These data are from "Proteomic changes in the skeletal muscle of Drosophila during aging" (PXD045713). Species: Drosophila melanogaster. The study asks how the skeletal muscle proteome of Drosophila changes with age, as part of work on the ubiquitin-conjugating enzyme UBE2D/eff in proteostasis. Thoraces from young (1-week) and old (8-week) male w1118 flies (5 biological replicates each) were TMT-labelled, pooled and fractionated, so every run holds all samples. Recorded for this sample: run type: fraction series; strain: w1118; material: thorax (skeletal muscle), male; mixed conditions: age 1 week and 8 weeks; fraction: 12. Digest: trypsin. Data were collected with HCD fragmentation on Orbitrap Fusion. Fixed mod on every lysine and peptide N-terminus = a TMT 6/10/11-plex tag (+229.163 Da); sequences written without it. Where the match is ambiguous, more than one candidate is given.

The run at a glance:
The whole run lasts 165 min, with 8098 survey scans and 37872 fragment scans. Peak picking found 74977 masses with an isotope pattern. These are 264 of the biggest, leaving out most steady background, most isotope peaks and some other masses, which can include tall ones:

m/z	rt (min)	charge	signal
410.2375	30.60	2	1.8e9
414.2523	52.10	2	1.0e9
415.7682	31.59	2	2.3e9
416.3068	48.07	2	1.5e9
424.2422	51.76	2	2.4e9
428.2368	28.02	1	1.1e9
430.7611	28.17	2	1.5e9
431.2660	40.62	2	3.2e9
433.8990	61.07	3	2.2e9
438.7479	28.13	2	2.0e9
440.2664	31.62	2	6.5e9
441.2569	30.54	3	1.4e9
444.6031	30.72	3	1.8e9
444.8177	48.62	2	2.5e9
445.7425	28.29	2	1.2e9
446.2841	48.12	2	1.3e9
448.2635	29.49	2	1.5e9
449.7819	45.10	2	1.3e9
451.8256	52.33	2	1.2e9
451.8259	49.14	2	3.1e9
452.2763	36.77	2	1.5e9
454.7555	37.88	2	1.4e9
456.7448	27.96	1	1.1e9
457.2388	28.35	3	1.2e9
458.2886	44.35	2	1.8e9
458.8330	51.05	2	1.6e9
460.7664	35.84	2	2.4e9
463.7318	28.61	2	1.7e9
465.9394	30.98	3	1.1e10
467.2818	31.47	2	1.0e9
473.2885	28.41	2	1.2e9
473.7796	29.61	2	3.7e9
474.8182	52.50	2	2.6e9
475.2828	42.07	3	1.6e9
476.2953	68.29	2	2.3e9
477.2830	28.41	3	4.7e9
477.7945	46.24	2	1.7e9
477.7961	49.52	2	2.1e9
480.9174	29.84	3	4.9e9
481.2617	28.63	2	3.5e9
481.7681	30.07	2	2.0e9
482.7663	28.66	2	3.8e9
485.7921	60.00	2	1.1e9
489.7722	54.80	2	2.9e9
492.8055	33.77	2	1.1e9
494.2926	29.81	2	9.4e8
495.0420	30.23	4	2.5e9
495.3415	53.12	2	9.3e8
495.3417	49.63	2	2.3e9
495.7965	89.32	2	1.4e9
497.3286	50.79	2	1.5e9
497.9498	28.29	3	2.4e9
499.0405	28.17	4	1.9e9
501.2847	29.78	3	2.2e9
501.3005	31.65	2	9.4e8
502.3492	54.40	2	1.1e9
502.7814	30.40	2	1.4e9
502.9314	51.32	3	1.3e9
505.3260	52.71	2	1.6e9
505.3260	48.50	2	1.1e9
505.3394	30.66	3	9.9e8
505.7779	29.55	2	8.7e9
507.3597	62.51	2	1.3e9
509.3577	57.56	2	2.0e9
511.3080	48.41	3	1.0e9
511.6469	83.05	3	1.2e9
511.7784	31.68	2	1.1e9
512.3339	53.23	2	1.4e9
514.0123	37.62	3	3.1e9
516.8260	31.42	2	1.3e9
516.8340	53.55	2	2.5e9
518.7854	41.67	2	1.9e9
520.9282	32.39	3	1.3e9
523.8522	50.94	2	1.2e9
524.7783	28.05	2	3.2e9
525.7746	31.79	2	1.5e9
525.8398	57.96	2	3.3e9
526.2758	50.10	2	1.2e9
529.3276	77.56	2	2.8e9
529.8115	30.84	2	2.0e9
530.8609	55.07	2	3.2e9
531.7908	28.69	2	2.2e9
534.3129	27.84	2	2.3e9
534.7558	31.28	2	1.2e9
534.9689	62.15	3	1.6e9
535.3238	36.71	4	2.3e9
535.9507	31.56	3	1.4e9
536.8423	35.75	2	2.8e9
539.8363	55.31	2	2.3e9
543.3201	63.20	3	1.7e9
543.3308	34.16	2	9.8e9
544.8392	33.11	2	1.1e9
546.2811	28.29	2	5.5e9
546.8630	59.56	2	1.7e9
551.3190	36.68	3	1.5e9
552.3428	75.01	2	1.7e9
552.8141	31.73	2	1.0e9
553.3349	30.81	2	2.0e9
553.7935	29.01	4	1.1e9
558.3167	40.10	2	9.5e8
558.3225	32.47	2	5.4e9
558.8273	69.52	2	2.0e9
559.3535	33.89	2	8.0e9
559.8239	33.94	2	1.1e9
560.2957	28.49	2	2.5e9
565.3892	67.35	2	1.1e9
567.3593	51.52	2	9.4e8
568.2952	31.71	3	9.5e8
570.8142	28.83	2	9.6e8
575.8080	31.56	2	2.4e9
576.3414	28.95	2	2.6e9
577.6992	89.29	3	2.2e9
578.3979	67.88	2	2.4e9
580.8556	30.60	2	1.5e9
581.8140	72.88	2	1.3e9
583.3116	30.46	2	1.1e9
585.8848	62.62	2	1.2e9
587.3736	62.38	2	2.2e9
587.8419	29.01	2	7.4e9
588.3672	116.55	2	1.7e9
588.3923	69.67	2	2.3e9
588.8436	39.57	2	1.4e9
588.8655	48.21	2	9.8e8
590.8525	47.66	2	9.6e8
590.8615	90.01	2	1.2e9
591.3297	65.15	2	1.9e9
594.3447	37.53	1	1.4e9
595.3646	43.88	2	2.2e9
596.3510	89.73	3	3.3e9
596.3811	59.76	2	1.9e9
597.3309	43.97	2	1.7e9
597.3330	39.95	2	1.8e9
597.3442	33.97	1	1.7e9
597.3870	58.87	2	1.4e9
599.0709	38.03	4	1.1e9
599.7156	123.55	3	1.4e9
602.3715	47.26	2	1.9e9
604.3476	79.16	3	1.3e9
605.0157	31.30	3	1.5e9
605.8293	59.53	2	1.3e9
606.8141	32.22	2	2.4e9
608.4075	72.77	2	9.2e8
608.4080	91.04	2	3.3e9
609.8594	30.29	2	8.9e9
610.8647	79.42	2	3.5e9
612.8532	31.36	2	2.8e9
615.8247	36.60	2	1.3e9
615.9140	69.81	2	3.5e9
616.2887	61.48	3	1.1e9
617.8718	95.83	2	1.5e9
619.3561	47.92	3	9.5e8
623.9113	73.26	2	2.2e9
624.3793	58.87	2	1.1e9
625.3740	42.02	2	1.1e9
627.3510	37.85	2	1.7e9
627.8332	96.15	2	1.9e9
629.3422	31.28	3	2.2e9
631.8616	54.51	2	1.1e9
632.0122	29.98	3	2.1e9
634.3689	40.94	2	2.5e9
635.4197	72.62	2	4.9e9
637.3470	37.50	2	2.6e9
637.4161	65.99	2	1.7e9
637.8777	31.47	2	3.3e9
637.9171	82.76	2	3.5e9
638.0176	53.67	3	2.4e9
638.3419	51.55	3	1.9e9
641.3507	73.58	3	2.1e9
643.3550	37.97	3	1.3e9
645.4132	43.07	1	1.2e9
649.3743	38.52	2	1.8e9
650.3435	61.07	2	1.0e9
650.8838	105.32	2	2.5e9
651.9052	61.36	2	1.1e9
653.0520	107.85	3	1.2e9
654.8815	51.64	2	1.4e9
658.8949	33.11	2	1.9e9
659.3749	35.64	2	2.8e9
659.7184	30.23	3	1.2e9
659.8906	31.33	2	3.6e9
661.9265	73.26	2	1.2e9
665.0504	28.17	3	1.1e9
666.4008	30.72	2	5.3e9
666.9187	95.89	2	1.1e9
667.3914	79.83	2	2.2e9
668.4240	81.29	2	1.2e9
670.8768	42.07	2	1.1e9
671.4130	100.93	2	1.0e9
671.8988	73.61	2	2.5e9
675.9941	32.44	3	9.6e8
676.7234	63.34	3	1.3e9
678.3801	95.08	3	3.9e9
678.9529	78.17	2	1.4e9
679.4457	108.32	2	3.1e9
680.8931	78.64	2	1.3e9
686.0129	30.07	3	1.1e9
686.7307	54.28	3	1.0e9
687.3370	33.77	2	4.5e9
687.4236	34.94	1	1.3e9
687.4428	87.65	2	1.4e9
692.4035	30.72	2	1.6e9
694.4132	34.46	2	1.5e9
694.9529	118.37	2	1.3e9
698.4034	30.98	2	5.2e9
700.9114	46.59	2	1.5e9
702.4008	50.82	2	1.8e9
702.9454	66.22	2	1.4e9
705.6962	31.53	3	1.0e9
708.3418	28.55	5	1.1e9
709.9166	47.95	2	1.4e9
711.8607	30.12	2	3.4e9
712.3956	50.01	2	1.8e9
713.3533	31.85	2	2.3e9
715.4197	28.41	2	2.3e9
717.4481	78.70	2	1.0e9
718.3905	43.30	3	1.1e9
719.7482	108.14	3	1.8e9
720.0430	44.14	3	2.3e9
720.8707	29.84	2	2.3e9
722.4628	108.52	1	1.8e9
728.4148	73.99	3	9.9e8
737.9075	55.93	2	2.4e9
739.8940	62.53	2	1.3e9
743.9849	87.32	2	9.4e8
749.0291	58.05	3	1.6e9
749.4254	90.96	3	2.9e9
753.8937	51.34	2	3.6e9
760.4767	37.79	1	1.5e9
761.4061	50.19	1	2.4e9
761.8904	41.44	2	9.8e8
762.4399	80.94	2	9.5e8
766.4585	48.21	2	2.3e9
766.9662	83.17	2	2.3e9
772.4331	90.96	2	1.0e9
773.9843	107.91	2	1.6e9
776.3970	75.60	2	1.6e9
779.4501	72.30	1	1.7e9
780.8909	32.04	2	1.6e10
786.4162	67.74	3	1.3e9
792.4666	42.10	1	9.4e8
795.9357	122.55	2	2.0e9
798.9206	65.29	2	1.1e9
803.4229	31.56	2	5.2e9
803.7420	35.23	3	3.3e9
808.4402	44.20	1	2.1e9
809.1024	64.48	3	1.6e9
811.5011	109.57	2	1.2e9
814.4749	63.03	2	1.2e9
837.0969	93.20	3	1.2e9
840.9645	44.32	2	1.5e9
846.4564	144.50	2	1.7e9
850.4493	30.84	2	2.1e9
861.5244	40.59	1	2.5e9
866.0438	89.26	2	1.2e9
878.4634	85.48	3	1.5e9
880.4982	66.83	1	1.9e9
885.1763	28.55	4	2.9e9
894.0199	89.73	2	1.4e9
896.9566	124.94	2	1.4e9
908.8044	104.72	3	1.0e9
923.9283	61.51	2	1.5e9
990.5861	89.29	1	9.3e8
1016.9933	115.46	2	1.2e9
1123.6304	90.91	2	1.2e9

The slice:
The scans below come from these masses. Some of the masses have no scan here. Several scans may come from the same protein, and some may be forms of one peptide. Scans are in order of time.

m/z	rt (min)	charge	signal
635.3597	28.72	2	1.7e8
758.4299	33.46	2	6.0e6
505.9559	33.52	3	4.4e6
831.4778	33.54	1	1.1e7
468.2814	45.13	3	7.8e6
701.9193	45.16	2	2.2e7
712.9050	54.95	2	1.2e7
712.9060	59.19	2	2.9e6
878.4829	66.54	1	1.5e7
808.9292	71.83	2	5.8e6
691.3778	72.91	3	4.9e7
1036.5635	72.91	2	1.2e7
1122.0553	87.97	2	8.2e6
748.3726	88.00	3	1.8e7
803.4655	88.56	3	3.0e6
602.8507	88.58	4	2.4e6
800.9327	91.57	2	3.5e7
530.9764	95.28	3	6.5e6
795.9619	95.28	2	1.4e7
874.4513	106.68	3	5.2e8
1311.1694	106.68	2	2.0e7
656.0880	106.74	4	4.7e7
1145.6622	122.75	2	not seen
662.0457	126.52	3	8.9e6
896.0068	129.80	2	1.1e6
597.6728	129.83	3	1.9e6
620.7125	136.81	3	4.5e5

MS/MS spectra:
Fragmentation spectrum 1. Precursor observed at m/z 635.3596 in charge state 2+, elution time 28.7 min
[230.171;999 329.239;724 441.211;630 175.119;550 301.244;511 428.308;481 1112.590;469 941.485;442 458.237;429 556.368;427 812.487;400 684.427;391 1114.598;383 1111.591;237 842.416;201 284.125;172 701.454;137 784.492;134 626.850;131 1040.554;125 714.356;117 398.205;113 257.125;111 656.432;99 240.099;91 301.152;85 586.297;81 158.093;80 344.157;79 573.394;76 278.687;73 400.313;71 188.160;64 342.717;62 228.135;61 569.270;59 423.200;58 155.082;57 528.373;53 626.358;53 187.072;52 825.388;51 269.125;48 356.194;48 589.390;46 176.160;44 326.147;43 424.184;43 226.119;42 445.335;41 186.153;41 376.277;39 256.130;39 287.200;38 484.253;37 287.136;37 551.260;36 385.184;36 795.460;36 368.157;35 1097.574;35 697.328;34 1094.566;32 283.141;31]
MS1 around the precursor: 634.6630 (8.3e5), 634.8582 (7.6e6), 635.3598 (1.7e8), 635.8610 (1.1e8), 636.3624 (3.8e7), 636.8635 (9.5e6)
Proposed peptide: VVQQQPGER (confidence 99%)
Peak labels: 175.119 [y1] | 458.237 [y4] | 586.297 [y5] | 714.356 [y6] | 842.416 [y7] | 941.485 [y8] | 329.239 [b1] | 428.308 [b2] | 556.368 [b3] | 684.427 [b4] | 812.487 [b5] | 158.093 [y1-NH3] | 287.136 [y2-NH3] | 344.157 [y3-NH3] | 441.211 [y4-NH3] | 569.270 [y5-NH3] | 697.328 [y6-NH3] | 825.388 [y7-NH3] | 795.460 [b5-NH3] | 301.244 [a1] | 400.313 [a2] | 528.373 [a3] | 656.432 [a4] | 784.492 [a5] | 626.358 [parent-H2O++] | 626.850 [parent-NH3++] | 155.082 [internal-PG] | 187.072 [internal-GE] | 226.119 [internal-QP] | 228.135 [internal-VQ] | 257.125 [internal-QQ] | 283.141 [internal-QPG] | 284.125 [internal-PGE] | 356.194 [internal-VQQ] | 385.184 [internal-QQQ] | 484.253 [internal-VQQQ] | 230.171 [intact tag]

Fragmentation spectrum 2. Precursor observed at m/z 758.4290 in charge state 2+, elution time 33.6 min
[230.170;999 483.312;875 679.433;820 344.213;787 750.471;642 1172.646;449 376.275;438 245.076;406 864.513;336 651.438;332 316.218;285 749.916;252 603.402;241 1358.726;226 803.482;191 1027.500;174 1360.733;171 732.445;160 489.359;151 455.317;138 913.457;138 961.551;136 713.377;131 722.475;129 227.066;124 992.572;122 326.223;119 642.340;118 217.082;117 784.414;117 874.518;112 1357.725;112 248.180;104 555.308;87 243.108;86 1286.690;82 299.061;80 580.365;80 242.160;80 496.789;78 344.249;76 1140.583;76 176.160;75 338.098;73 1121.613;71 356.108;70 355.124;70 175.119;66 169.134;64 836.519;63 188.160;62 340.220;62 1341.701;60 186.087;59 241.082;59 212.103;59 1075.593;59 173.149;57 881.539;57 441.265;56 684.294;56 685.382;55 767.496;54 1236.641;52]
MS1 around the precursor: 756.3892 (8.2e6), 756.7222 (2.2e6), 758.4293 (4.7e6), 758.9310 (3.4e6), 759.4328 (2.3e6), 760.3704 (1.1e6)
Proposed peptide: NPNSAAENIK (confidence 99%)
Peak labels: 376.275 [y1] | 489.359 [y2] | 603.402 [y3] | 732.445 [y4] | 803.482 [y5] | 874.518 [y6] | 961.551 [y7] | 1075.593 [y8] | 1172.646 [y9] | 344.213 [b1] | 441.265 [b2] | 555.308 [b3] | 642.340 [b4] | 713.377 [b5] | 784.414 [b6] | 913.457 [b7] | 1027.500 [b8] | 1140.583 [b9] | 316.218 [a1] | 685.382 [a5] | 749.916 [parent-NH3++] | 230.170 [intact tag]

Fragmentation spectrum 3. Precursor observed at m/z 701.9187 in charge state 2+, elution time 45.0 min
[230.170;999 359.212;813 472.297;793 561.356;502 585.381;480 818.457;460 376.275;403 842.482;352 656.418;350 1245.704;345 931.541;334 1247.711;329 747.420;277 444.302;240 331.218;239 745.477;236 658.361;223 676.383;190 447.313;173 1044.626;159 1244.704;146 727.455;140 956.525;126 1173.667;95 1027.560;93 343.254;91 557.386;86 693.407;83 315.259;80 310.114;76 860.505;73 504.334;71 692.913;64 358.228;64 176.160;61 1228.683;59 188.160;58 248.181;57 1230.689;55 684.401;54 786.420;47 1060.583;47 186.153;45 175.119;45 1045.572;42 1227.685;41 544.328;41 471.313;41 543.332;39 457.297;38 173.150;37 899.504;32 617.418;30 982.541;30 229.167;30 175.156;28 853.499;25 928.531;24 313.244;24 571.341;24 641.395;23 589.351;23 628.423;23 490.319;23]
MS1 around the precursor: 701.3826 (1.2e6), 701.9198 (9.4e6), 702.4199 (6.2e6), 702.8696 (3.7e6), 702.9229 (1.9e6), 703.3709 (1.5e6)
Proposed peptide: EIIAADNAK (confidence 99%)
Peak labels: 376.275 [y1] | 447.313 [y2] | 561.356 [y3] | 676.383 [y4] | 747.420 [y5] | 818.457 [y6] | 931.541 [y7] | 1044.626 [y8] | 359.212 [b1] | 472.297 [b2] | 585.381 [b3] | 656.418 [b4] | 727.455 [b5] | 842.482 [b6] | 956.525 [b7] | 1027.560 [b8] | 544.328 [y3-NH3] | 331.218 [a1] | 444.302 [a2] | 557.386 [a3] | 628.423 [a4] | 928.531 [a7] | 692.913 [parent-H2O++] | 693.407 [parent-NH3++] | 230.170 [intact tag]

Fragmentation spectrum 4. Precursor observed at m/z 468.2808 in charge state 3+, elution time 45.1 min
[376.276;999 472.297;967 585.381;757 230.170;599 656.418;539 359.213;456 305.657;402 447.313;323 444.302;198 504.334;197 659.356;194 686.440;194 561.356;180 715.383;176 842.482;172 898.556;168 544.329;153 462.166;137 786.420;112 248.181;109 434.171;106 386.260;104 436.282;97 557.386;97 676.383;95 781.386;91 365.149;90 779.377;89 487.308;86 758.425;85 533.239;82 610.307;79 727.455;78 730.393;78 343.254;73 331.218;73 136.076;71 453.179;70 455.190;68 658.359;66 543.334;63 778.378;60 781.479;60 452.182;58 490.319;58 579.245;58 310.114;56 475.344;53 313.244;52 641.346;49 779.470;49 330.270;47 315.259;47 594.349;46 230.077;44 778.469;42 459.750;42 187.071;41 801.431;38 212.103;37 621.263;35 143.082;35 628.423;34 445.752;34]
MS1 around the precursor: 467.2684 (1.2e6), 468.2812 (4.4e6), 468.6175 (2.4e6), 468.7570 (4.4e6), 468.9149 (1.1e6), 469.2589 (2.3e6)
Same neutral mass as scan 3, at another charge and at about the same time. Recurring here: scan 3's b3, b4, b5, b6, y1, y2, y3 and y4.
Proposed peptide: EIIAADNAK (confidence 99%)
Peak labels: 376.276 [y1] | 447.313 [y2] | 561.356 [y3] | 676.383 [y4] | 359.213 [b1] | 472.297 [b2] | 585.381 [b3] | 656.418 [b4] | 727.455 [b5] | 842.482 [b6] | 544.329 [y3-NH3] | 659.356 [y4-NH3] | 730.393 [y5-NH3] | 801.431 [y6-NH3] | 331.218 [a1] | 444.302 [a2] | 557.386 [a3] | 628.423 [a4] | 143.082 [internal-AA] | 187.071 [internal-AD] | 230.077 [internal-DN] | 230.170 [intact tag]

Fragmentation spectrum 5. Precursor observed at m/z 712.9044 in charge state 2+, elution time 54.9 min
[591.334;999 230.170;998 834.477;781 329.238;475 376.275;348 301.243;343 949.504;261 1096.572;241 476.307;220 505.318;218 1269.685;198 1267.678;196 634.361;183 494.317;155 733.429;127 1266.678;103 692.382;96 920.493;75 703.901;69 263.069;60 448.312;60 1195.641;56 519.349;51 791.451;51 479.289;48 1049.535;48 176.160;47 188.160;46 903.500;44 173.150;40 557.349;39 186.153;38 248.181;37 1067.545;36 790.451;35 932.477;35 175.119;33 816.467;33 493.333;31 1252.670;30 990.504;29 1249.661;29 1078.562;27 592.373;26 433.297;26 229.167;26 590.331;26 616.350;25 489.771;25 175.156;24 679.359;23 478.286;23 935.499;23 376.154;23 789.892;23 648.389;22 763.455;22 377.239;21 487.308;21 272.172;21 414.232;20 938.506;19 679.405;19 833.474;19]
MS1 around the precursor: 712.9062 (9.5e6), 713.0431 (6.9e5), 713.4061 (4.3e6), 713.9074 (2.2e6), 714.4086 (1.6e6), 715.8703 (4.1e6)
Proposed peptide: VFDTVEEK (confidence 99%)
Peak labels: 376.275 [y1] | 505.318 [y2] | 634.361 [y3] | 733.429 [y4] | 834.477 [y5] | 949.504 [y6] | 1096.572 [y7] | 329.238 [b1] | 476.307 [b2] | 591.334 [b3] | 692.382 [b4] | 791.451 [b5] | 920.493 [b6] | 1049.535 [b7] | 487.308 [y2-H2O] | 616.350 [y3-H2O] | 816.467 [y5-H2O] | 932.477 [y6-NH3] | 1078.562 [y7-H2O] | 301.243 [a1] | 448.312 [a2] | 763.455 [a5] | 703.901 [parent-H2O++] | 230.170 [intact tag]

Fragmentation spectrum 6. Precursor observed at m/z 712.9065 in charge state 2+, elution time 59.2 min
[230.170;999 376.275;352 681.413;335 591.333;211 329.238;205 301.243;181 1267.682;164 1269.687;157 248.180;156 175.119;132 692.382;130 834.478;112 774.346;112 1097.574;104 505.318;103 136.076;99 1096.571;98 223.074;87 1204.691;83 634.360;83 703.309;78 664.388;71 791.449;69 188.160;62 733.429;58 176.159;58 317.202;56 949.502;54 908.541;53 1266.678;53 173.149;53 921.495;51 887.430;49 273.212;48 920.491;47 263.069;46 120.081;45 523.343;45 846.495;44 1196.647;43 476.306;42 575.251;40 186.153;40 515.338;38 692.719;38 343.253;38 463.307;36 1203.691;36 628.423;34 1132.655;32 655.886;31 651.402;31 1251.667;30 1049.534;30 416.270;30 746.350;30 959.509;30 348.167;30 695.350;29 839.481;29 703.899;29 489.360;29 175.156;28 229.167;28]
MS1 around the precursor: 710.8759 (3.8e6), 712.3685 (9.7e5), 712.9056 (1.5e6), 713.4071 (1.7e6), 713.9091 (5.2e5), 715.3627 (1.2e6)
The same precursor as scan 5, but 4 min later. The peaks in common include that scan's b7, y1, y2, y3, y4, y5, y6 and y7.
Proposed peptide: VFDTVEEK (confidence 99%)
Peak labels: 376.275 [y1] | 505.318 [y2] | 634.360 [y3] | 733.429 [y4] | 834.478 [y5] | 949.502 [y6] | 1096.571 [y7] | 329.238 [b1] | 476.306 [b2] | 591.333 [b3] | 692.382 [b4] | 791.449 [b5] | 920.491 [b6] | 1049.534 [b7] | 301.243 [a1] | 664.388 [a4] | 703.899 [parent-H2O++] | 120.081 [Imm-F] | 230.170 [intact tag] | 921.495 [b6 isotope] | 1097.574 [y7 isotope]

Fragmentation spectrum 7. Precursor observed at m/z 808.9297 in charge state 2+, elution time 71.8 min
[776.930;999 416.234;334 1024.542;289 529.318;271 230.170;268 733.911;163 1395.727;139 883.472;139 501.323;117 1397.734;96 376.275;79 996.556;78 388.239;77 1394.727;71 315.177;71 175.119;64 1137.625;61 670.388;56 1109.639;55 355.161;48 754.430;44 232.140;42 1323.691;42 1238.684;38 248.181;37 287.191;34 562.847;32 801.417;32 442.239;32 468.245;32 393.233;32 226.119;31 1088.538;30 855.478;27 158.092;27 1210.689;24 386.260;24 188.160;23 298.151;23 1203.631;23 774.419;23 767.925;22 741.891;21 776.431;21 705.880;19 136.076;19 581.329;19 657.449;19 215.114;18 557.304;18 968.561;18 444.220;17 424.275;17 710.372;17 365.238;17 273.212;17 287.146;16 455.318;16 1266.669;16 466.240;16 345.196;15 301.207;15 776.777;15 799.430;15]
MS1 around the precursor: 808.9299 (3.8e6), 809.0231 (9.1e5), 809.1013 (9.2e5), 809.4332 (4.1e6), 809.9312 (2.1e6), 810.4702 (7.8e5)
Proposed peptide: GEIPQELLEM[Oxidation]GR (confidence 99%)
Peak labels: 175.119 [y1] | 232.140 [y2] | 1088.538 [y9] | 287.191 [b1] | 416.234 [b2] | 529.318 [b3] | 754.430 [b5] | 883.472 [b6] | 996.556 [b7] | 1109.639 [b8] | 1238.684 [b9] | 158.092 [y1-NH3] | 215.114 [y2-NH3] | 315.177 [y3-CH4SO] | 444.220 [y4-CH4SO] | 557.304 [y5-CH4SO] | 670.388 [y6-CH4SO] | 799.430 [y7-CH4SO] | 1024.542 [y9-CH4SO] | 1137.625 [y10-CH4SO] | 1266.669 [y11-CH4SO] | 388.239 [a2] | 501.323 [a3] | 855.478 [a6] | 968.561 [a7] | 1210.689 [a9] | 776.930 [parent-CH4SO++] | 355.161 [internal-PQE] | 468.245 [internal-EIPQ] | 581.329 [internal-PQELL] | 710.372 [internal-PQELLE] | 230.170 [intact tag]

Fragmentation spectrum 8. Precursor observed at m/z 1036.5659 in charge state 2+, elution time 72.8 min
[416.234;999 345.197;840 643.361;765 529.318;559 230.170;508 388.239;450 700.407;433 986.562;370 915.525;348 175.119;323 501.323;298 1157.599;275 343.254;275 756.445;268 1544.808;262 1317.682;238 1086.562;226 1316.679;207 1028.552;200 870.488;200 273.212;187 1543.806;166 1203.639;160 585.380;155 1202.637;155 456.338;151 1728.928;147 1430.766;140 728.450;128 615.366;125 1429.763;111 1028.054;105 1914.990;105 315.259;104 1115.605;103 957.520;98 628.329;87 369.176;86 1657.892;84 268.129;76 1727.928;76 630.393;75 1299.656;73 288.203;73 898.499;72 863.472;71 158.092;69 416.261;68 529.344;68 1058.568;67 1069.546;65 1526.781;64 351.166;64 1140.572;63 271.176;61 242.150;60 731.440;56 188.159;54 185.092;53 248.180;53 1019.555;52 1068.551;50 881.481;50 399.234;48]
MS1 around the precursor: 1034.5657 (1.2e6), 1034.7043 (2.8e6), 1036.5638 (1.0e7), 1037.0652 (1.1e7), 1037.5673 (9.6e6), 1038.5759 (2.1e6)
Proposed peptide: DAINLNSEAPSTTLQIR (confidence 99%)
Peak labels: 175.119 [y1] | 288.203 [y2] | 416.261 [y3] | 529.344 [y4] | 630.393 [y5] | 731.440 [y6] | 915.525 [y8] | 986.562 [y9] | 1115.605 [y10] | 1202.637 [y11] | 1316.679 [y12] | 1429.763 [y13] | 1727.928 [y16] | 345.197 [b1] | 416.234 [b2] | 529.318 [b3] | 643.361 [b4] | 756.445 [b5] | 870.488 [b6] | 957.520 [b7] | 1086.562 [b8] | 1157.599 [b9] | 158.092 [y1-NH3] | 271.176 [y2-NH3] | 399.234 [y3-NH3] | 898.499 [y8-NH3] | 1299.656 [y12-NH3] | 1068.551 [b8-H2O] | 1140.572 [b9-NH3] | 388.239 [a2] | 501.323 [a3] | 615.366 [a4] | 728.450 [a5] | 1058.568 [a8] | 1028.054 [parent-NH3++] | 185.092 [internal-PS] | 242.150 [internal-LQ] | 628.329 [internal-PSTTLQ] | 230.170 [intact tag] | 1028.552 [parent-NH3++ isotope] | 1069.546 [b8-H2O isotope] | 1203.639 [y11 isotope] | 1317.682 [y12 isotope] | 1430.766 [y13 isotope] | 1728.928 [y16 isotope]

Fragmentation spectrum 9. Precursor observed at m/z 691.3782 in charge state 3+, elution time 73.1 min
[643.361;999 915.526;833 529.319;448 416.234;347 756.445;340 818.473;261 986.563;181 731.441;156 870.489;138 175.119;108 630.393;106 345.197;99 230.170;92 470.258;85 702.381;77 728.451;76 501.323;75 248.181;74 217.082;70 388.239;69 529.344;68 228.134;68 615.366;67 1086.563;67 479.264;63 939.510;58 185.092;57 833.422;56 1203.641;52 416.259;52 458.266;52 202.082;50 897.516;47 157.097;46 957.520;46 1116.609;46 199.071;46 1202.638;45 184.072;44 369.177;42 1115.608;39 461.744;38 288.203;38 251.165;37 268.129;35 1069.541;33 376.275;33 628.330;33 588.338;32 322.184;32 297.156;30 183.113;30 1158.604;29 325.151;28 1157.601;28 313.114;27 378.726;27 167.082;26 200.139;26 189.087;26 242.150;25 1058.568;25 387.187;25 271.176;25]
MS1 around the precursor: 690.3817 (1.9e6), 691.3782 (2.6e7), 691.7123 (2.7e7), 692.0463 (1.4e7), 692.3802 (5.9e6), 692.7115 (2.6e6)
Same neutral mass as scan 8, at another charge and at about the same time. Recurring here: that scan's y3, y4, y5, y6, y8, y9, y10 and y11.
Proposed peptide: DAINLNSEAPSTTLQIR (confidence 99%)
Peak labels: 175.119 [y1] | 288.203 [y2] | 416.259 [y3] | 529.344 [y4] | 630.393 [y5] | 731.441 [y6] | 818.473 [y7] | 915.526 [y8] | 458.266 [y8++] | 986.563 [y9] | 1115.608 [y10] | 1202.638 [y11] | 345.197 [b1] | 416.234 [b2] | 529.319 [b3] | 643.361 [b4] | 756.445 [b5] | 870.489 [b6] | 957.520 [b7] | 1086.563 [b8] | 1157.601 [b9] | 271.176 [y2-NH3] | 897.516 [y8-H2O] | 939.510 [b7-H2O] | 1069.541 [b8-NH3] | 388.239 [a2] | 501.323 [a3] | 615.366 [a4] | 728.451 [a5] | 1058.568 [a8] | 157.097 [internal-PS-CO] | 167.082 [internal-PS-H2O] | 184.072 [internal-NS-H2O] | 185.092 [internal-PS] | 189.087 [internal-ST] | 199.071 [internal-SE-H2O] | 200.139 [internal-IN-CO] | 202.082 [internal-NS] | 217.082 [internal-SE] | 228.134 [internal-IN] | 242.150 [internal-LQ] | 387.187 [internal-PSTT] | 628.330 [internal-PSTTLQ] | 230.170 [intact tag] | 1116.609 [y10 isotope] | 1158.604 [b9 isotope] | 1203.641 [y11 isotope]

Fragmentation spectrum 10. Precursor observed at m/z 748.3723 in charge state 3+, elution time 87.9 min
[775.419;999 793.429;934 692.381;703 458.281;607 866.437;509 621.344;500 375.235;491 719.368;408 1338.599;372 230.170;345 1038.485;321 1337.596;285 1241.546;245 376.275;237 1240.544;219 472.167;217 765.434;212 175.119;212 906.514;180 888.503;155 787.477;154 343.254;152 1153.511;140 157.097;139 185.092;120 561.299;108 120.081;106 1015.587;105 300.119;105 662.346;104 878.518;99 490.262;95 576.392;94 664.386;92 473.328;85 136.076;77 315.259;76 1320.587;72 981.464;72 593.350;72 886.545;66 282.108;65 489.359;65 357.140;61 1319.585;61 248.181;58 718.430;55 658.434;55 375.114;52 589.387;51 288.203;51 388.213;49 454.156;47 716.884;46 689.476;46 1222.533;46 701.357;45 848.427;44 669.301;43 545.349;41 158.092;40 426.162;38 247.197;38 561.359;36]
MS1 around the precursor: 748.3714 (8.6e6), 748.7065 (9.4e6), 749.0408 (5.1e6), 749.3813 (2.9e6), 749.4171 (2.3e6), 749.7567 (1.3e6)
Proposed peptide: LDYATIPSDGDFGTADSLR (confidence 99%)
Peak labels: 175.119 [y1] | 288.203 [y2] | 375.235 [y3] | 490.262 [y4] | 561.299 [y5] | 662.346 [y6] | 719.368 [y7] | 866.437 [y8] | 981.464 [y9] | 1038.485 [y10] | 1153.511 [y11] | 1240.544 [y12] | 1337.596 [y13] | 669.301 [y13++] | 343.254 [b1] | 458.281 [b2] | 621.344 [b3] | 692.381 [b4] | 793.429 [b5] | 906.514 [b6] | 158.092 [y1-NH3] | 701.357 [y7-H2O] | 848.427 [y8-H2O] | 1222.533 [y12-H2O] | 1319.585 [y13-H2O] | 775.419 [b5-H2O] | 888.503 [b6-H2O] | 315.259 [a1] | 593.350 [a3] | 664.386 [a4] | 765.434 [a5] | 878.518 [a6] | 157.097 [internal-PS-CO] | 185.092 [internal-PS] | 282.108 [internal-PSD-H2O] | 300.119 [internal-PSD] | 357.140 [internal-PSDG] | 375.114 [internal-SDGD] | 472.167 [internal-PSDGD] | 120.081 [Imm-F] | 136.076 [Imm-Y] | 230.170 [intact tag] | 1241.546 [y12 isotope] | 1320.587 [y13-H2O isotope] | 1338.599 [y13 isotope]

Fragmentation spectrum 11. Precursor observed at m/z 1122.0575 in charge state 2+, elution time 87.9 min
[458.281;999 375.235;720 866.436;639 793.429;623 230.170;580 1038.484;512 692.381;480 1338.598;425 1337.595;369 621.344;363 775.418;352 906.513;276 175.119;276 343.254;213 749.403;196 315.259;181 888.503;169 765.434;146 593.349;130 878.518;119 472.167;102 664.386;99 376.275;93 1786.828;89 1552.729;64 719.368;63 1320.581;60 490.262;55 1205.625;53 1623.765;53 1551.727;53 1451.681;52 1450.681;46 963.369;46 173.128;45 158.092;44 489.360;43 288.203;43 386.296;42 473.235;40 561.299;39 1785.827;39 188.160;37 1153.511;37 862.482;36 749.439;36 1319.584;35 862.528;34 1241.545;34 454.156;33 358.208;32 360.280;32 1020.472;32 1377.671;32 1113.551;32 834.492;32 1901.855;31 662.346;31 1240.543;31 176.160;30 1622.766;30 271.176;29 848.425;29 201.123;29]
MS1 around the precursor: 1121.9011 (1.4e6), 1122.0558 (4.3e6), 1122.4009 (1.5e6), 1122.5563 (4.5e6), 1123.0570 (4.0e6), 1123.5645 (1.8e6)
Same neutral mass as scan 10, at another charge and at about the same time. Recurring here: scan 10's y5, y6, y7, y8, y10, y11, y12 and y13.
Proposed peptide: LDYATIPSDGDFGTADSLR (confidence 99%)
Peak labels: 175.119 [y1] | 288.203 [y2] | 375.235 [y3] | 490.262 [y4] | 561.299 [y5] | 662.346 [y6] | 719.368 [y7] | 866.436 [y8] | 1038.484 [y10] | 1153.511 [y11] | 1240.543 [y12] | 1337.595 [y13] | 1450.681 [y14] | 1551.727 [y15] | 1622.766 [y16] | 1785.827 [y17] | 343.254 [b1] | 458.281 [b2] | 621.344 [b3] | 692.381 [b4] | 793.429 [b5] | 906.513 [b6] | 1205.625 [b9] | 1377.671 [b11] | 158.092 [y1-NH3] | 271.176 [y2-NH3] | 358.208 [y3-NH3] | 473.235 [y4-NH3] | 848.425 [y8-H2O] | 1020.472 [y10-H2O] | 1319.584 [y13-H2O] | 1320.581 [y13-NH3] | 775.418 [b5-H2O] | 888.503 [b6-H2O] | 315.259 [a1] | 593.349 [a3] | 664.386 [a4] | 765.434 [a5] | 878.518 [a6] | 1113.551 [parent-NH3++] | 173.128 [internal-SL-CO] | 201.123 [internal-SL] | 472.167 [internal-PSDGD] | 230.170 [intact tag] | 1241.545 [y12 isotope] | 1338.598 [y13 isotope] | 1451.681 [y14 isotope] | 1552.729 [y15 isotope] | 1623.765 [y16 isotope]

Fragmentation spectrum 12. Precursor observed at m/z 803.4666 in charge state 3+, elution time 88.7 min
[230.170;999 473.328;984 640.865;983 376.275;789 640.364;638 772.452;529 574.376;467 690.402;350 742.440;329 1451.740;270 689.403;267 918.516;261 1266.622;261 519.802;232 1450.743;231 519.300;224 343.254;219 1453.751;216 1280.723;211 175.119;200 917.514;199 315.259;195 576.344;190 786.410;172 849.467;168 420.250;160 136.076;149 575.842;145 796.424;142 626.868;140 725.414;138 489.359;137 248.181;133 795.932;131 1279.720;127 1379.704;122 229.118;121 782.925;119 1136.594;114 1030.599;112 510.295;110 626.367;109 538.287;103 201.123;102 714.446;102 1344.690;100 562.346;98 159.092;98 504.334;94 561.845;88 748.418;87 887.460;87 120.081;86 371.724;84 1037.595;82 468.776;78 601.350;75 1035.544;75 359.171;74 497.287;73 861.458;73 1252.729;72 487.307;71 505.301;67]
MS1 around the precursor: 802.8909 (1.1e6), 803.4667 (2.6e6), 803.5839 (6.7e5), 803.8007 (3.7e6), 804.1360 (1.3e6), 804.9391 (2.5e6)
Proposed peptide: REVQPPTIEVIDLDTPK (confidence 99%)
Peak labels: 376.275 [y1] | 473.328 [y2] | 574.376 [y3] | 689.403 [y4] | 917.514 [y6] | 1030.599 [y7] | 742.440 [b4] | 371.724 [b4++] | 420.250 [b5++] | 468.776 [b6++] | 1037.595 [b7] | 519.300 [b7++] | 575.842 [b8++] | 1279.720 [b9] | 640.364 [b9++] | 725.414 [b4-NH3] | 510.295 [b7-H2O++] | 714.446 [a4] | 538.287 [internal-PPTIE] | 230.170 [intact tag] | 519.802 [b7++ isotope] | 576.344 [b8++ isotope] | 640.865 [b9++ isotope]

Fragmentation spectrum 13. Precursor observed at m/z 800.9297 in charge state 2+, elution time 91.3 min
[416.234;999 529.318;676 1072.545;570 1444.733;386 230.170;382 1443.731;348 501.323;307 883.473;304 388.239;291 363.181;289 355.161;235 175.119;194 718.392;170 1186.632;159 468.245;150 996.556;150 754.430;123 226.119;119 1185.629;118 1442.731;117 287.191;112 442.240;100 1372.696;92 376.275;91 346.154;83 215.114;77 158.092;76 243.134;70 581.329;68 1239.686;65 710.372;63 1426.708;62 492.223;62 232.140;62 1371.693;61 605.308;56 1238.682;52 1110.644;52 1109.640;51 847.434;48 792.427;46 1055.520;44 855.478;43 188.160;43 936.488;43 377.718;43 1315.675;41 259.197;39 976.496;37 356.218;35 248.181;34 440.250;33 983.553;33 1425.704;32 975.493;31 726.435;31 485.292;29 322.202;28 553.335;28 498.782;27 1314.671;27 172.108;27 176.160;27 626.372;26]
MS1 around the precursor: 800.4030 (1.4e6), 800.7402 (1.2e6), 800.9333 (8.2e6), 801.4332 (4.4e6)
Against scan 7, this peptide measures about 16.00 Da lighter. Shared peaks include that scan's b3, b5, b6, b7, b8, b9, y1 and y2. Shifted by that mass: scan 7's y9 to 1072.545.
Proposed peptide: GEIPQELLEMGR (confidence 99%)
Peak labels: 175.119 [y1] | 232.140 [y2] | 363.181 [y3] | 492.223 [y4] | 605.308 [y5] | 718.392 [y6] | 847.434 [y7] | 975.493 [y8] | 1072.545 [y9] | 1185.629 [y10] | 1314.671 [y11] | 287.191 [b1] | 416.234 [b2] | 529.318 [b3] | 626.372 [b4] | 754.430 [b5] | 883.473 [b6] | 996.556 [b7] | 1109.640 [b8] | 1238.682 [b9] | 158.092 [y1-NH3] | 215.114 [y2-NH3] | 346.154 [y3-NH3] | 1055.520 [y9-NH3] | 259.197 [a1] | 388.239 [a2] | 501.323 [a3] | 726.435 [a5] | 855.478 [a6] | 226.119 [internal-PQ] | 243.134 [internal-EI] | 355.161 [internal-PQE] | 356.218 [internal-ELL] | 468.245 [internal-EIPQ] | 581.329 [internal-PQELL] | 710.372 [internal-PQELLE] | 230.170 [intact tag] | 976.496 [y8 isotope] | 1110.644 [b8 isotope] | 1186.632 [y10 isotope] | 1239.686 [b9 isotope] | 1315.675 [y11 isotope]

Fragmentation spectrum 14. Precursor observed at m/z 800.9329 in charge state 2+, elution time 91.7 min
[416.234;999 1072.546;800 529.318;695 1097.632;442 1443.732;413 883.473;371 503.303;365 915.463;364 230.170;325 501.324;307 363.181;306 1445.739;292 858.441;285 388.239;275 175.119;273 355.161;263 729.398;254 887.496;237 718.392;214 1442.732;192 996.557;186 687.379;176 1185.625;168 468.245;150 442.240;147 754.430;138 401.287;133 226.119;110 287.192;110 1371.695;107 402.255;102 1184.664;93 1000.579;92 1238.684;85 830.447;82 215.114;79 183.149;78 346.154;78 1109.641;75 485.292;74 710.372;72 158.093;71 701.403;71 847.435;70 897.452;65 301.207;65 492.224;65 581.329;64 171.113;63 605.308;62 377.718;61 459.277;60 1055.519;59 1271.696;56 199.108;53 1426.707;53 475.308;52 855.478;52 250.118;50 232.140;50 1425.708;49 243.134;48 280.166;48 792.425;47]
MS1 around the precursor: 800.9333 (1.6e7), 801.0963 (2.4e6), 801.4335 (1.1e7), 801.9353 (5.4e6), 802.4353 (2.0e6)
The same precursor as scan 13 and at about the same time. Shared peaks include that scan's y2, y3, y4, y5, y6, y7, y9 and y10.
Proposed peptide: GEIPQELLEMGR (confidence 99%)
Peak labels: 175.119 [y1] | 232.140 [y2] | 363.181 [y3] | 492.224 [y4] | 605.308 [y5] | 718.392 [y6] | 847.435 [y7] | 1072.546 [y9] | 1185.625 [y10] | 287.192 [b1] | 416.234 [b2] | 529.318 [b3] | 754.430 [b5] | 883.473 [b6] | 996.557 [b7] | 1109.641 [b8] | 1238.684 [b9] | 158.093 [y1-NH3] | 215.114 [y2-NH3] | 346.154 [y3-NH3] | 1055.519 [y9-NH3] | 388.239 [a2] | 501.324 [a3] | 855.478 [a6] | 792.425 [parent-NH3++] | 226.119 [internal-PQ] | 243.134 [internal-EI] | 355.161 [internal-PQE] | 468.245 [internal-EIPQ] | 581.329 [internal-PQELL] | 710.372 [internal-PQELLE] | 230.170 [intact tag]

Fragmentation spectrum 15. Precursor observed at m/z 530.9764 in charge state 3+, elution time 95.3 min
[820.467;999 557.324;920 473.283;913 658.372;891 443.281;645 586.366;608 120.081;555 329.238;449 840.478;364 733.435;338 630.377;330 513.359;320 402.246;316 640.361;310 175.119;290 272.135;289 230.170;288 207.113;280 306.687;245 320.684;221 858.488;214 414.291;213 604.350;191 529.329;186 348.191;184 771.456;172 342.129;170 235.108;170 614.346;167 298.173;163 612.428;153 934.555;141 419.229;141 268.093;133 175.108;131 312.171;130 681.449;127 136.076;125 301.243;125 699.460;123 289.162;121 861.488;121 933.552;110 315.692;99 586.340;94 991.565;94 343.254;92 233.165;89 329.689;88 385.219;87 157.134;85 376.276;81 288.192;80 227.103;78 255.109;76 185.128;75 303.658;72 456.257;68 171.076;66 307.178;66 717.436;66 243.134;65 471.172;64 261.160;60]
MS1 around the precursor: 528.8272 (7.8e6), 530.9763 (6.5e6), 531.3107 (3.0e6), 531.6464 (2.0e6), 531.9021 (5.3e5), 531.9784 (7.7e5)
Proposed peptide: VNNTLSFLAINR (confidence 99%)
Peak labels: 175.119 [y1] | 289.162 [y2] | 402.246 [y3] | 473.283 [y4] | 586.366 [y5] | 733.435 [y6] | 820.467 [y7] | 933.552 [y8] | 329.238 [b1] | 443.281 [b2] | 557.324 [b3] | 658.372 [b4] | 771.456 [b5] | 858.488 [b6] | 272.135 [y2-NH3] | 385.219 [y3-NH3] | 456.257 [y4-NH3] | 640.361 [b4-H2O] | 840.478 [b6-H2O] | 301.243 [a1] | 529.329 [a3] | 630.377 [a4] | 157.134 [internal-LA-CO] | 185.128 [internal-LA] | 207.113 [internal-SF-CO] | 233.165 [internal-FL-CO] | 235.108 [internal-SF] | 261.160 [internal-FL] | 348.191 [internal-LSF] | 419.229 [internal-SFLA] | 120.081 [Imm-F] | 230.170 [intact tag]

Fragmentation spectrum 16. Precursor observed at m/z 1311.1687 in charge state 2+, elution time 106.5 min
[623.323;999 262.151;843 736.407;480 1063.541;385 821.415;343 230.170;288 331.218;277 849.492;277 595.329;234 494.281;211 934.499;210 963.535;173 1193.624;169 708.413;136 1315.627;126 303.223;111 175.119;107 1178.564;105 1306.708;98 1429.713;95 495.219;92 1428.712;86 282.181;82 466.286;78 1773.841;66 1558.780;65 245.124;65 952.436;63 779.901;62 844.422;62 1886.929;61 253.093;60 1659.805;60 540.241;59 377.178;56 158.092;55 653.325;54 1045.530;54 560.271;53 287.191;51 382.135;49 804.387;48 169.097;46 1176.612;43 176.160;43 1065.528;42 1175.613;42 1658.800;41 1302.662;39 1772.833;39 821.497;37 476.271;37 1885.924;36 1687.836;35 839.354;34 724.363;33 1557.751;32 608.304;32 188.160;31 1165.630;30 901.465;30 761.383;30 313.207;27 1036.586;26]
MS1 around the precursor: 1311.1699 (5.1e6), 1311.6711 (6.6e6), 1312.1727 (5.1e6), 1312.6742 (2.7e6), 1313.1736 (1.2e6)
Proposed peptide: TYEILNTELHDELPALYDSR (confidence 99%)
Peak labels: 175.119 [y1] | 262.151 [y2] | 377.178 [y3] | 540.241 [y4] | 653.325 [y5] | 724.363 [y6] | 821.415 [y7] | 934.499 [y8] | 1063.541 [y9] | 1178.564 [y10] | 1315.627 [y11] | 1428.712 [y12] | 1557.751 [y13] | 1658.800 [y14] | 1772.833 [y15] | 1885.924 [y16] | 331.218 [b1] | 494.281 [b2] | 623.323 [b3] | 736.407 [b4] | 849.492 [b5] | 963.535 [b6] | 1193.624 [b8] | 1306.708 [b9] | 1558.780 [b11] | 779.901 [b11++] | 1687.836 [b12] | 844.422 [b12++] | 158.092 [y1-NH3] | 245.124 [y2-NH3] | 804.387 [y7-NH3] | 1045.530 [y9-H2O] | 476.271 [b2-H2O] | 1175.613 [b8-H2O] | 303.223 [a1] | 466.286 [a2] | 595.329 [a3] | 708.413 [a4] | 821.497 [a5] | 1165.630 [a8] | 1302.662 [parent-NH3++] | 169.097 [internal-PA] | 253.093 [internal-HD] | 282.181 [internal-LPA] | 382.135 [internal-HDE] | 495.219 [internal-ELHD] | 560.271 [internal-PALYD] | 230.170 [intact tag] | 1176.612 [b8-H2O isotope] | 1429.713 [y12 isotope] | 1659.805 [y14 isotope] | 1773.841 [y15 isotope] | 1886.929 [y16 isotope]

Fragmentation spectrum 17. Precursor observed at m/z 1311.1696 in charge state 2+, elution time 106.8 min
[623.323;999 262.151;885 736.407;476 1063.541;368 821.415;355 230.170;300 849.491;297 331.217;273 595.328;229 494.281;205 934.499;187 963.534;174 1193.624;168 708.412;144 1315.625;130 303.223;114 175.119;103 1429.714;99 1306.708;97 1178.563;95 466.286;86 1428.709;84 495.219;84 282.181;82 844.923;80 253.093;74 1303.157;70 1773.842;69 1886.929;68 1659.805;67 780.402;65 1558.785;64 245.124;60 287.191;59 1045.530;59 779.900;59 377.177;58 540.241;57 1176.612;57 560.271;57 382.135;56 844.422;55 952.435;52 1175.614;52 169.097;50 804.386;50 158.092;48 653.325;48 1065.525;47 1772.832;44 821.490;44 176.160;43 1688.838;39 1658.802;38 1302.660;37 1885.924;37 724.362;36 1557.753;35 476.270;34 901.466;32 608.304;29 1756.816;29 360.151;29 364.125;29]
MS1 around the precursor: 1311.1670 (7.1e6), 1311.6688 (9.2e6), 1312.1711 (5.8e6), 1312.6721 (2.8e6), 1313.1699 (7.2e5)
The same precursor as scan 16 and at about the same time. The peaks in common include that scan's y9, y10, y11, y12, y13, y14, y15 and y16.
Proposed peptide: TYEILNTELHDELPALYDSR (confidence 99%)
Peak labels: 175.119 [y1] | 262.151 [y2] | 377.177 [y3] | 540.241 [y4] | 653.325 [y5] | 724.362 [y6] | 821.415 [y7] | 934.499 [y8] | 1063.541 [y9] | 1178.563 [y10] | 1315.625 [y11] | 1428.709 [y12] | 1557.753 [y13] | 1658.802 [y14] | 1772.832 [y15] | 1885.924 [y16] | 331.217 [b1] | 494.281 [b2] | 623.323 [b3] | 736.407 [b4] | 849.491 [b5] | 963.534 [b6] | 1193.624 [b8] | 1306.708 [b9] | 1558.785 [b11] | 779.900 [b11++] | 844.422 [b12++] | 158.092 [y1-NH3] | 245.124 [y2-NH3] | 360.151 [y3-NH3] | 804.386 [y7-NH3] | 1045.530 [y9-H2O] | 476.270 [b2-H2O] | 1175.614 [b8-H2O] | 303.223 [a1] | 466.286 [a2] | 595.328 [a3] | 708.412 [a4] | 821.490 [a5] | 1302.660 [parent-NH3++] | 169.097 [internal-PA] | 253.093 [internal-HD] | 282.181 [internal-LPA] | 364.125 [internal-HDE-H2O] | 382.135 [internal-HDE] | 495.219 [internal-ELHD] | 560.271 [internal-PALYD] | 230.170 [intact tag] | 780.402 [b11++ isotope] | 844.923 [b12++ isotope] | 1176.612 [b8-H2O isotope] | 1303.157 [parent-NH3++ isotope] | 1429.714 [y12 isotope] | 1659.805 [y14 isotope] | 1773.842 [y15 isotope] | 1886.929 [y16 isotope]

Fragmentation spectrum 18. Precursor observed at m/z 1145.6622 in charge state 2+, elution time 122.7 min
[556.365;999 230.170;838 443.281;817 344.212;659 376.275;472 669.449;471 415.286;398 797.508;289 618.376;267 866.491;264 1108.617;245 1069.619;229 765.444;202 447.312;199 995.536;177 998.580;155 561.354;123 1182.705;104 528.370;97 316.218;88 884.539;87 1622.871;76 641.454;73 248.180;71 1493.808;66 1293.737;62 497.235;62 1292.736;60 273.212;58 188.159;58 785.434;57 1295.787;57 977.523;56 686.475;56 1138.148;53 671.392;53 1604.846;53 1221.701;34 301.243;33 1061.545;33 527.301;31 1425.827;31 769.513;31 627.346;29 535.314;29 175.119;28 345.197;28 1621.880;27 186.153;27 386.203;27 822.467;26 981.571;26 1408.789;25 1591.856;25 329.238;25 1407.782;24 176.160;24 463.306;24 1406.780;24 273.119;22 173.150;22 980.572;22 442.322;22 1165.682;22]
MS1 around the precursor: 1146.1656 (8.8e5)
Proposed peptide: NVLIQSNAILETFGNAK (confidence 99%)
Peak labels: 376.275 [y1] | 447.312 [y2] | 561.354 [y3] | 618.376 [y4] | 765.444 [y5] | 866.491 [y6] | 995.536 [y7] | 1108.617 [y8] | 1221.701 [y9] | 1292.736 [y10] | 1406.780 [y11] | 1493.808 [y12] | 1621.880 [y13] | 344.212 [b1] | 443.281 [b2] | 556.365 [b3] | 669.449 [b4] | 797.508 [b5] | 884.539 [b6] | 998.580 [b7] | 1069.619 [b8] | 1182.705 [b9] | 1295.787 [b10] | 977.523 [y7-H2O] | 1604.846 [y13-NH3] | 980.572 [b7-H2O] | 1165.682 [b9-NH3] | 316.218 [a1] | 415.286 [a2] | 528.370 [a3] | 641.454 [a4] | 769.513 [a5] | 273.119 [internal-SNA] | 386.203 [internal-SNAI] | 230.170 [intact tag] | 981.571 [b7-H2O isotope] | 1293.737 [y10 isotope] | 1407.782 [y11 isotope] | 1408.789 [y11 2nd isotope]

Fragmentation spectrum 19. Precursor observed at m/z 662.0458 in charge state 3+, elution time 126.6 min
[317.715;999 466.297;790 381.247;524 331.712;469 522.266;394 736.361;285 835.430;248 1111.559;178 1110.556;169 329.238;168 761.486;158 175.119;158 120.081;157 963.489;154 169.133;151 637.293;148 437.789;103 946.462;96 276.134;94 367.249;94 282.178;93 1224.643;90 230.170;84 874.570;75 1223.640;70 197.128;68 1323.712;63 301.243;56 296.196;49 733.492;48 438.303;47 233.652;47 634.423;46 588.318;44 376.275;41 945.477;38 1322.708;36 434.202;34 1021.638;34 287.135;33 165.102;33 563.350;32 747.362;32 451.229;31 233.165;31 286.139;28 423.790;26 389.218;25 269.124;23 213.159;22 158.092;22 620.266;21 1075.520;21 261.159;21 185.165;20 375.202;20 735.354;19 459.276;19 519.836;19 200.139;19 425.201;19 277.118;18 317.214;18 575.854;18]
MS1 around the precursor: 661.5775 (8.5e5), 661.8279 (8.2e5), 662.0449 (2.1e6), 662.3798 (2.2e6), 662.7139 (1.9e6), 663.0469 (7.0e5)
Proposed peptide: VHPVVLFQVVDAFER (confidence 99%)
Peak labels: 175.119 [y1] | 451.229 [y3] | 522.266 [y4] | 637.293 [y5] | 736.361 [y6] | 835.430 [y7] | 963.489 [y8] | 1110.556 [y9] | 1223.640 [y10] | 1322.708 [y11] | 329.238 [b1] | 466.297 [b2] | 233.652 [b2++] | 563.350 [b3] | 282.178 [b3++] | 331.712 [b4++] | 761.486 [b5] | 381.247 [b5++] | 874.570 [b6] | 437.789 [b6++] | 1021.638 [b7] | 158.092 [y1-NH3] | 287.135 [y2-NH3] | 434.202 [y3-NH3] | 620.266 [y5-NH3] | 945.477 [y8-H2O] | 946.462 [y8-NH3] | 301.243 [a1] | 438.303 [a2] | 733.492 [a5] | 169.133 [internal-PV-CO] | 185.165 [internal-VL-CO] | 197.128 [internal-PV] | 213.159 [internal-VL] | 233.165 [internal-LF-CO] | 261.159 [internal-LF] | 276.134 [internal-FQ] | 277.118 [internal-FE] | 286.139 [internal-VDA] | 296.196 [internal-PVV] | 375.202 [internal-FQV] | 389.218 [internal-LFQ] | 120.081 [Imm-F] | 230.170 [intact tag] | 1111.559 [y9 isotope] | 1224.643 [y10 isotope]

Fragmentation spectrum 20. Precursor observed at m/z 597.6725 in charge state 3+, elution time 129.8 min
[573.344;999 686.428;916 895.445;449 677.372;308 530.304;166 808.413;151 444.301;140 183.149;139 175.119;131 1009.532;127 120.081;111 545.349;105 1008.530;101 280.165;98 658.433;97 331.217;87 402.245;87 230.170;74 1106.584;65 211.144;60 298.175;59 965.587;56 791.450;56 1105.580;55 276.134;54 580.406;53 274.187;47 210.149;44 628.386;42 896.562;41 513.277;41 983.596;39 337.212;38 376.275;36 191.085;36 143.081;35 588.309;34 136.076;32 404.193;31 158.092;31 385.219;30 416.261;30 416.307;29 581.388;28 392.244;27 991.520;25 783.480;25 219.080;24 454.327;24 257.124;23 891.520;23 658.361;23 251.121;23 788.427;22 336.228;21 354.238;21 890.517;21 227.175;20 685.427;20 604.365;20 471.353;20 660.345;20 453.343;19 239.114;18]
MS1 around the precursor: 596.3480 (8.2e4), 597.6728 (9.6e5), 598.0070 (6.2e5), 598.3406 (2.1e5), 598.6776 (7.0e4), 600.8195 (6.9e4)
Proposed peptide: TLELPLSMFQQVR (confidence 99%)
Peak labels: 175.119 [y1] | 274.187 [y2] | 402.245 [y3] | 530.304 [y4] | 677.372 [y5] | 808.413 [y6] | 895.445 [y7] | 1008.530 [y8] | 1105.580 [y9] | 331.217 [b1] | 444.301 [b2] | 573.344 [b3] | 686.428 [b4] | 783.480 [b5] | 896.562 [b6] | 983.596 [b7] | 158.092 [y1-NH3] | 385.219 [y3-NH3] | 513.277 [y4-NH3] | 660.345 [y5-NH3] | 965.587 [b7-H2O] | 416.307 [a2] | 545.349 [a3] | 658.433 [a4] | 183.149 [internal-LP-CO] | 191.085 [internal-SM-CO] | 211.144 [internal-LP] | 219.080 [internal-SM] | 257.124 [internal-QQ] | 276.134 [internal-FQ] | 280.165 [internal-PLS-H2O] | 298.175 [internal-PLS] | 404.193 [internal-FQQ] | 120.081 [Imm-F] | 230.170 [intact tag] | 1009.532 [y8 isotope] | 1106.584 [y9 isotope]

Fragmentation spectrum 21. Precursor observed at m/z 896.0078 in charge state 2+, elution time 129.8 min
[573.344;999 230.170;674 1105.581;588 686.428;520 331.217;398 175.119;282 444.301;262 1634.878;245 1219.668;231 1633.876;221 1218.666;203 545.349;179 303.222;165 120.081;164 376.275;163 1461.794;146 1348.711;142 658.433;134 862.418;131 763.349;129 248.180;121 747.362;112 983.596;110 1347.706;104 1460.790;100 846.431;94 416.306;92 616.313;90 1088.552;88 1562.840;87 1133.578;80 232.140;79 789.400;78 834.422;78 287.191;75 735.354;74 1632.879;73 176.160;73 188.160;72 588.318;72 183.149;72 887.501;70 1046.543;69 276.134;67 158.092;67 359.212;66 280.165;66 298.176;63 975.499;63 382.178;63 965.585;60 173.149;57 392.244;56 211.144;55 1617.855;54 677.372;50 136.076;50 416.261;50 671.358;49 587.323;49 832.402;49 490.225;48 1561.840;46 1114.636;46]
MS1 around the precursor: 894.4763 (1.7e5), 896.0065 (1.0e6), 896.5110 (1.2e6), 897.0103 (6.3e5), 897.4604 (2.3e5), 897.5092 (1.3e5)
Same neutral mass as scan 20, in a different charge state and at about the same time. Recurring here: scan 20's b1, b2, b3, b4, b7, y1, y5 and y9.
Proposed peptide: TLELPLSMFQQVR (confidence 99%)
Peak labels: 175.119 [y1] | 677.372 [y5] | 1105.581 [y9] | 1218.666 [y10] | 1347.706 [y11] | 1460.790 [y12] | 331.217 [b1] | 444.301 [b2] | 573.344 [b3] | 686.428 [b4] | 983.596 [b7] | 1114.636 [b8] | 158.092 [y1-NH3] | 1088.552 [y9-NH3] | 965.585 [b7-H2O] | 303.222 [a1] | 416.306 [a2] | 545.349 [a3] | 658.433 [a4] | 183.149 [internal-LP-CO] | 211.144 [internal-LP] | 276.134 [internal-FQ] | 280.165 [internal-PLS-H2O] | 298.176 [internal-PLS] | 120.081 [Imm-F] | 230.170 [intact tag] | 1219.668 [y10 isotope] | 1348.711 [y11 isotope] | 1461.794 [y12 isotope]

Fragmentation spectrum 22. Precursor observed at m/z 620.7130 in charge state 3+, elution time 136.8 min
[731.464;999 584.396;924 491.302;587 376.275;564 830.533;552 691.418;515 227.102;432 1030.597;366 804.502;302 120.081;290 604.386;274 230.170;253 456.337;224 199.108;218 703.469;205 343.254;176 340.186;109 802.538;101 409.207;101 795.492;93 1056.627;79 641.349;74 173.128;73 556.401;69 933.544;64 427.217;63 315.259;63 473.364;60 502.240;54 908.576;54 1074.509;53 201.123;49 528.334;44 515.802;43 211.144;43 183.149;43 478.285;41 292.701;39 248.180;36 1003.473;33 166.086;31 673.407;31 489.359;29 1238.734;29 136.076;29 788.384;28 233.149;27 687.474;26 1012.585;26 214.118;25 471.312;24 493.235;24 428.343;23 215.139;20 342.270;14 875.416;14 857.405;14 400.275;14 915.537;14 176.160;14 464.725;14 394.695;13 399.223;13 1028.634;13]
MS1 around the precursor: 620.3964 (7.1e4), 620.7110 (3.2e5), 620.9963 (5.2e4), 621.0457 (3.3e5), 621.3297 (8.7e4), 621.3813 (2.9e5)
Proposed peptide: ILQFVPELSIDK (confidence 99%)
Peak labels: 376.275 [y1] | 491.302 [y2] | 604.386 [y3] | 691.418 [y4] | 804.502 [y5] | 933.544 [y6] | 1030.597 [y7] | 515.802 [y7++] | 343.254 [b1] | 456.337 [b2] | 584.396 [b3] | 731.464 [b4] | 830.533 [b5] | 1056.627 [b7] | 673.407 [y4-H2O] | 915.537 [y6-H2O] | 1012.585 [y7-H2O] | 1238.734 [b9-H2O] | 315.259 [a1] | 428.343 [a2] | 556.401 [a3] | 703.469 [a4] | 802.538 [a5] | 1028.634 [a7] | 173.128 [internal-LS-CO] | 199.108 [internal-PE-CO] | 201.123 [internal-LS] | 227.102 [internal-PE] | 340.186 [internal-PEL] | 427.217 [internal-PELS] | 120.081 [Imm-F] | 230.170 [intact tag]

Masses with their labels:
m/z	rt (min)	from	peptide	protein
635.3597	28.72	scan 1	VVQQQPGER	Myo31DF
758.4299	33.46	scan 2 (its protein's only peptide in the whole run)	NPNSAAENIK	LD24381p1 (N0A2N3) (rests on one peptide)
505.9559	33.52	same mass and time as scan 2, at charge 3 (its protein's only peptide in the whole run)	NPNSAAENIK	LD24381p1 (N0A2N3) (rests on one peptide)
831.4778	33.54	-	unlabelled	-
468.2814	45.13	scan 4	EIIAADNAK	eIF2B-gamma-RA
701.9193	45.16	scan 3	EIIAADNAK	eIF2B-gamma-RA
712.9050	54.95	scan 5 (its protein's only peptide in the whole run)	VFDTVEEK	Receptor expression-enhancing protein (F0JAH0) (rests on one peptide)
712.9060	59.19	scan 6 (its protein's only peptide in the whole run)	VFDTVEEK	Receptor expression-enhancing protein (F0JAH0) (rests on one peptide)
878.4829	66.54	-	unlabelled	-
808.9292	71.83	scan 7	GEIPQELLEM[Oxidation]GR	p47
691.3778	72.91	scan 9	DAINLNSEAPSTTLQIR	p47
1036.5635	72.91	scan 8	DAINLNSEAPSTTLQIR	p47
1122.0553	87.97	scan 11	LDYATIPSDGDFGTADSLR	eIF2B-gamma-RA
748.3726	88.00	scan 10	LDYATIPSDGDFGTADSLR	eIF2B-gamma-RA
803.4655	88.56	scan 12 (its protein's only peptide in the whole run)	REVQPPTIEVIDLDTPK	dl (rests on one peptide)
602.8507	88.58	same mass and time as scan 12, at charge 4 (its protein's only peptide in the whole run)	REVQPPTIEVIDLDTPK	dl (rests on one peptide)
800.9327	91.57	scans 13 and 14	GEIPQELLEMGR	p47
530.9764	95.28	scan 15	VNNTLSFLAINR	eIF2B-gamma-RA
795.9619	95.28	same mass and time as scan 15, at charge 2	VNNTLSFLAINR	eIF2B-gamma-RA
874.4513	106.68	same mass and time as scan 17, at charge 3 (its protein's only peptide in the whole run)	TYEILNTELHDELPALYDSR	Amph (rests on one peptide)
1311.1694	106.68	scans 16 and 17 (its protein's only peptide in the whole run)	TYEILNTELHDELPALYDSR	Amph (rests on one peptide)
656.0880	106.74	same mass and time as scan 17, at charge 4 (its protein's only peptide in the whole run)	TYEILNTELHDELPALYDSR	Amph (rests on one peptide)
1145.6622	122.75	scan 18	NVLIQSNAILETFGNAK	Myo31DF
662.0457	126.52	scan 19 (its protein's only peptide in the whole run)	VHPVVLFQVVDAFER	eIF3f1 (rests on one peptide)
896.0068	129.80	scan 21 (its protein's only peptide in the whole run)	TLELPLSMFQQVR	LSm-4 (rests on one peptide)
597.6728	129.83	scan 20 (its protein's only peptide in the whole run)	TLELPLSMFQQVR	LSm-4 (rests on one peptide)
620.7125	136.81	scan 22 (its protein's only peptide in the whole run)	ILQFVPELSIDK	dsb (rests on one peptide)

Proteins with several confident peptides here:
- Scans 1 and 18: 2 peptides of Unconventional myosin ID (Myo31DF, Q23978). These scans cover residues 134-150 and 189-197 of its 1011 residues.
- Scans 3, 4, 10, 11 and 15: 3 peptides of Translation initiation factor eIF2B subunit gamma (eIF2B-gamma-RA, Q95SC4). These scans cover residues 110-128, 347-358 and 388-396 of its 488 residues.
- Scans 7, 8, 9, 13 and 14: 2 peptides of GH01724p (p47, Q7K3Z3). These scans cover residues 249-260 and 322-338 of its 407 residues.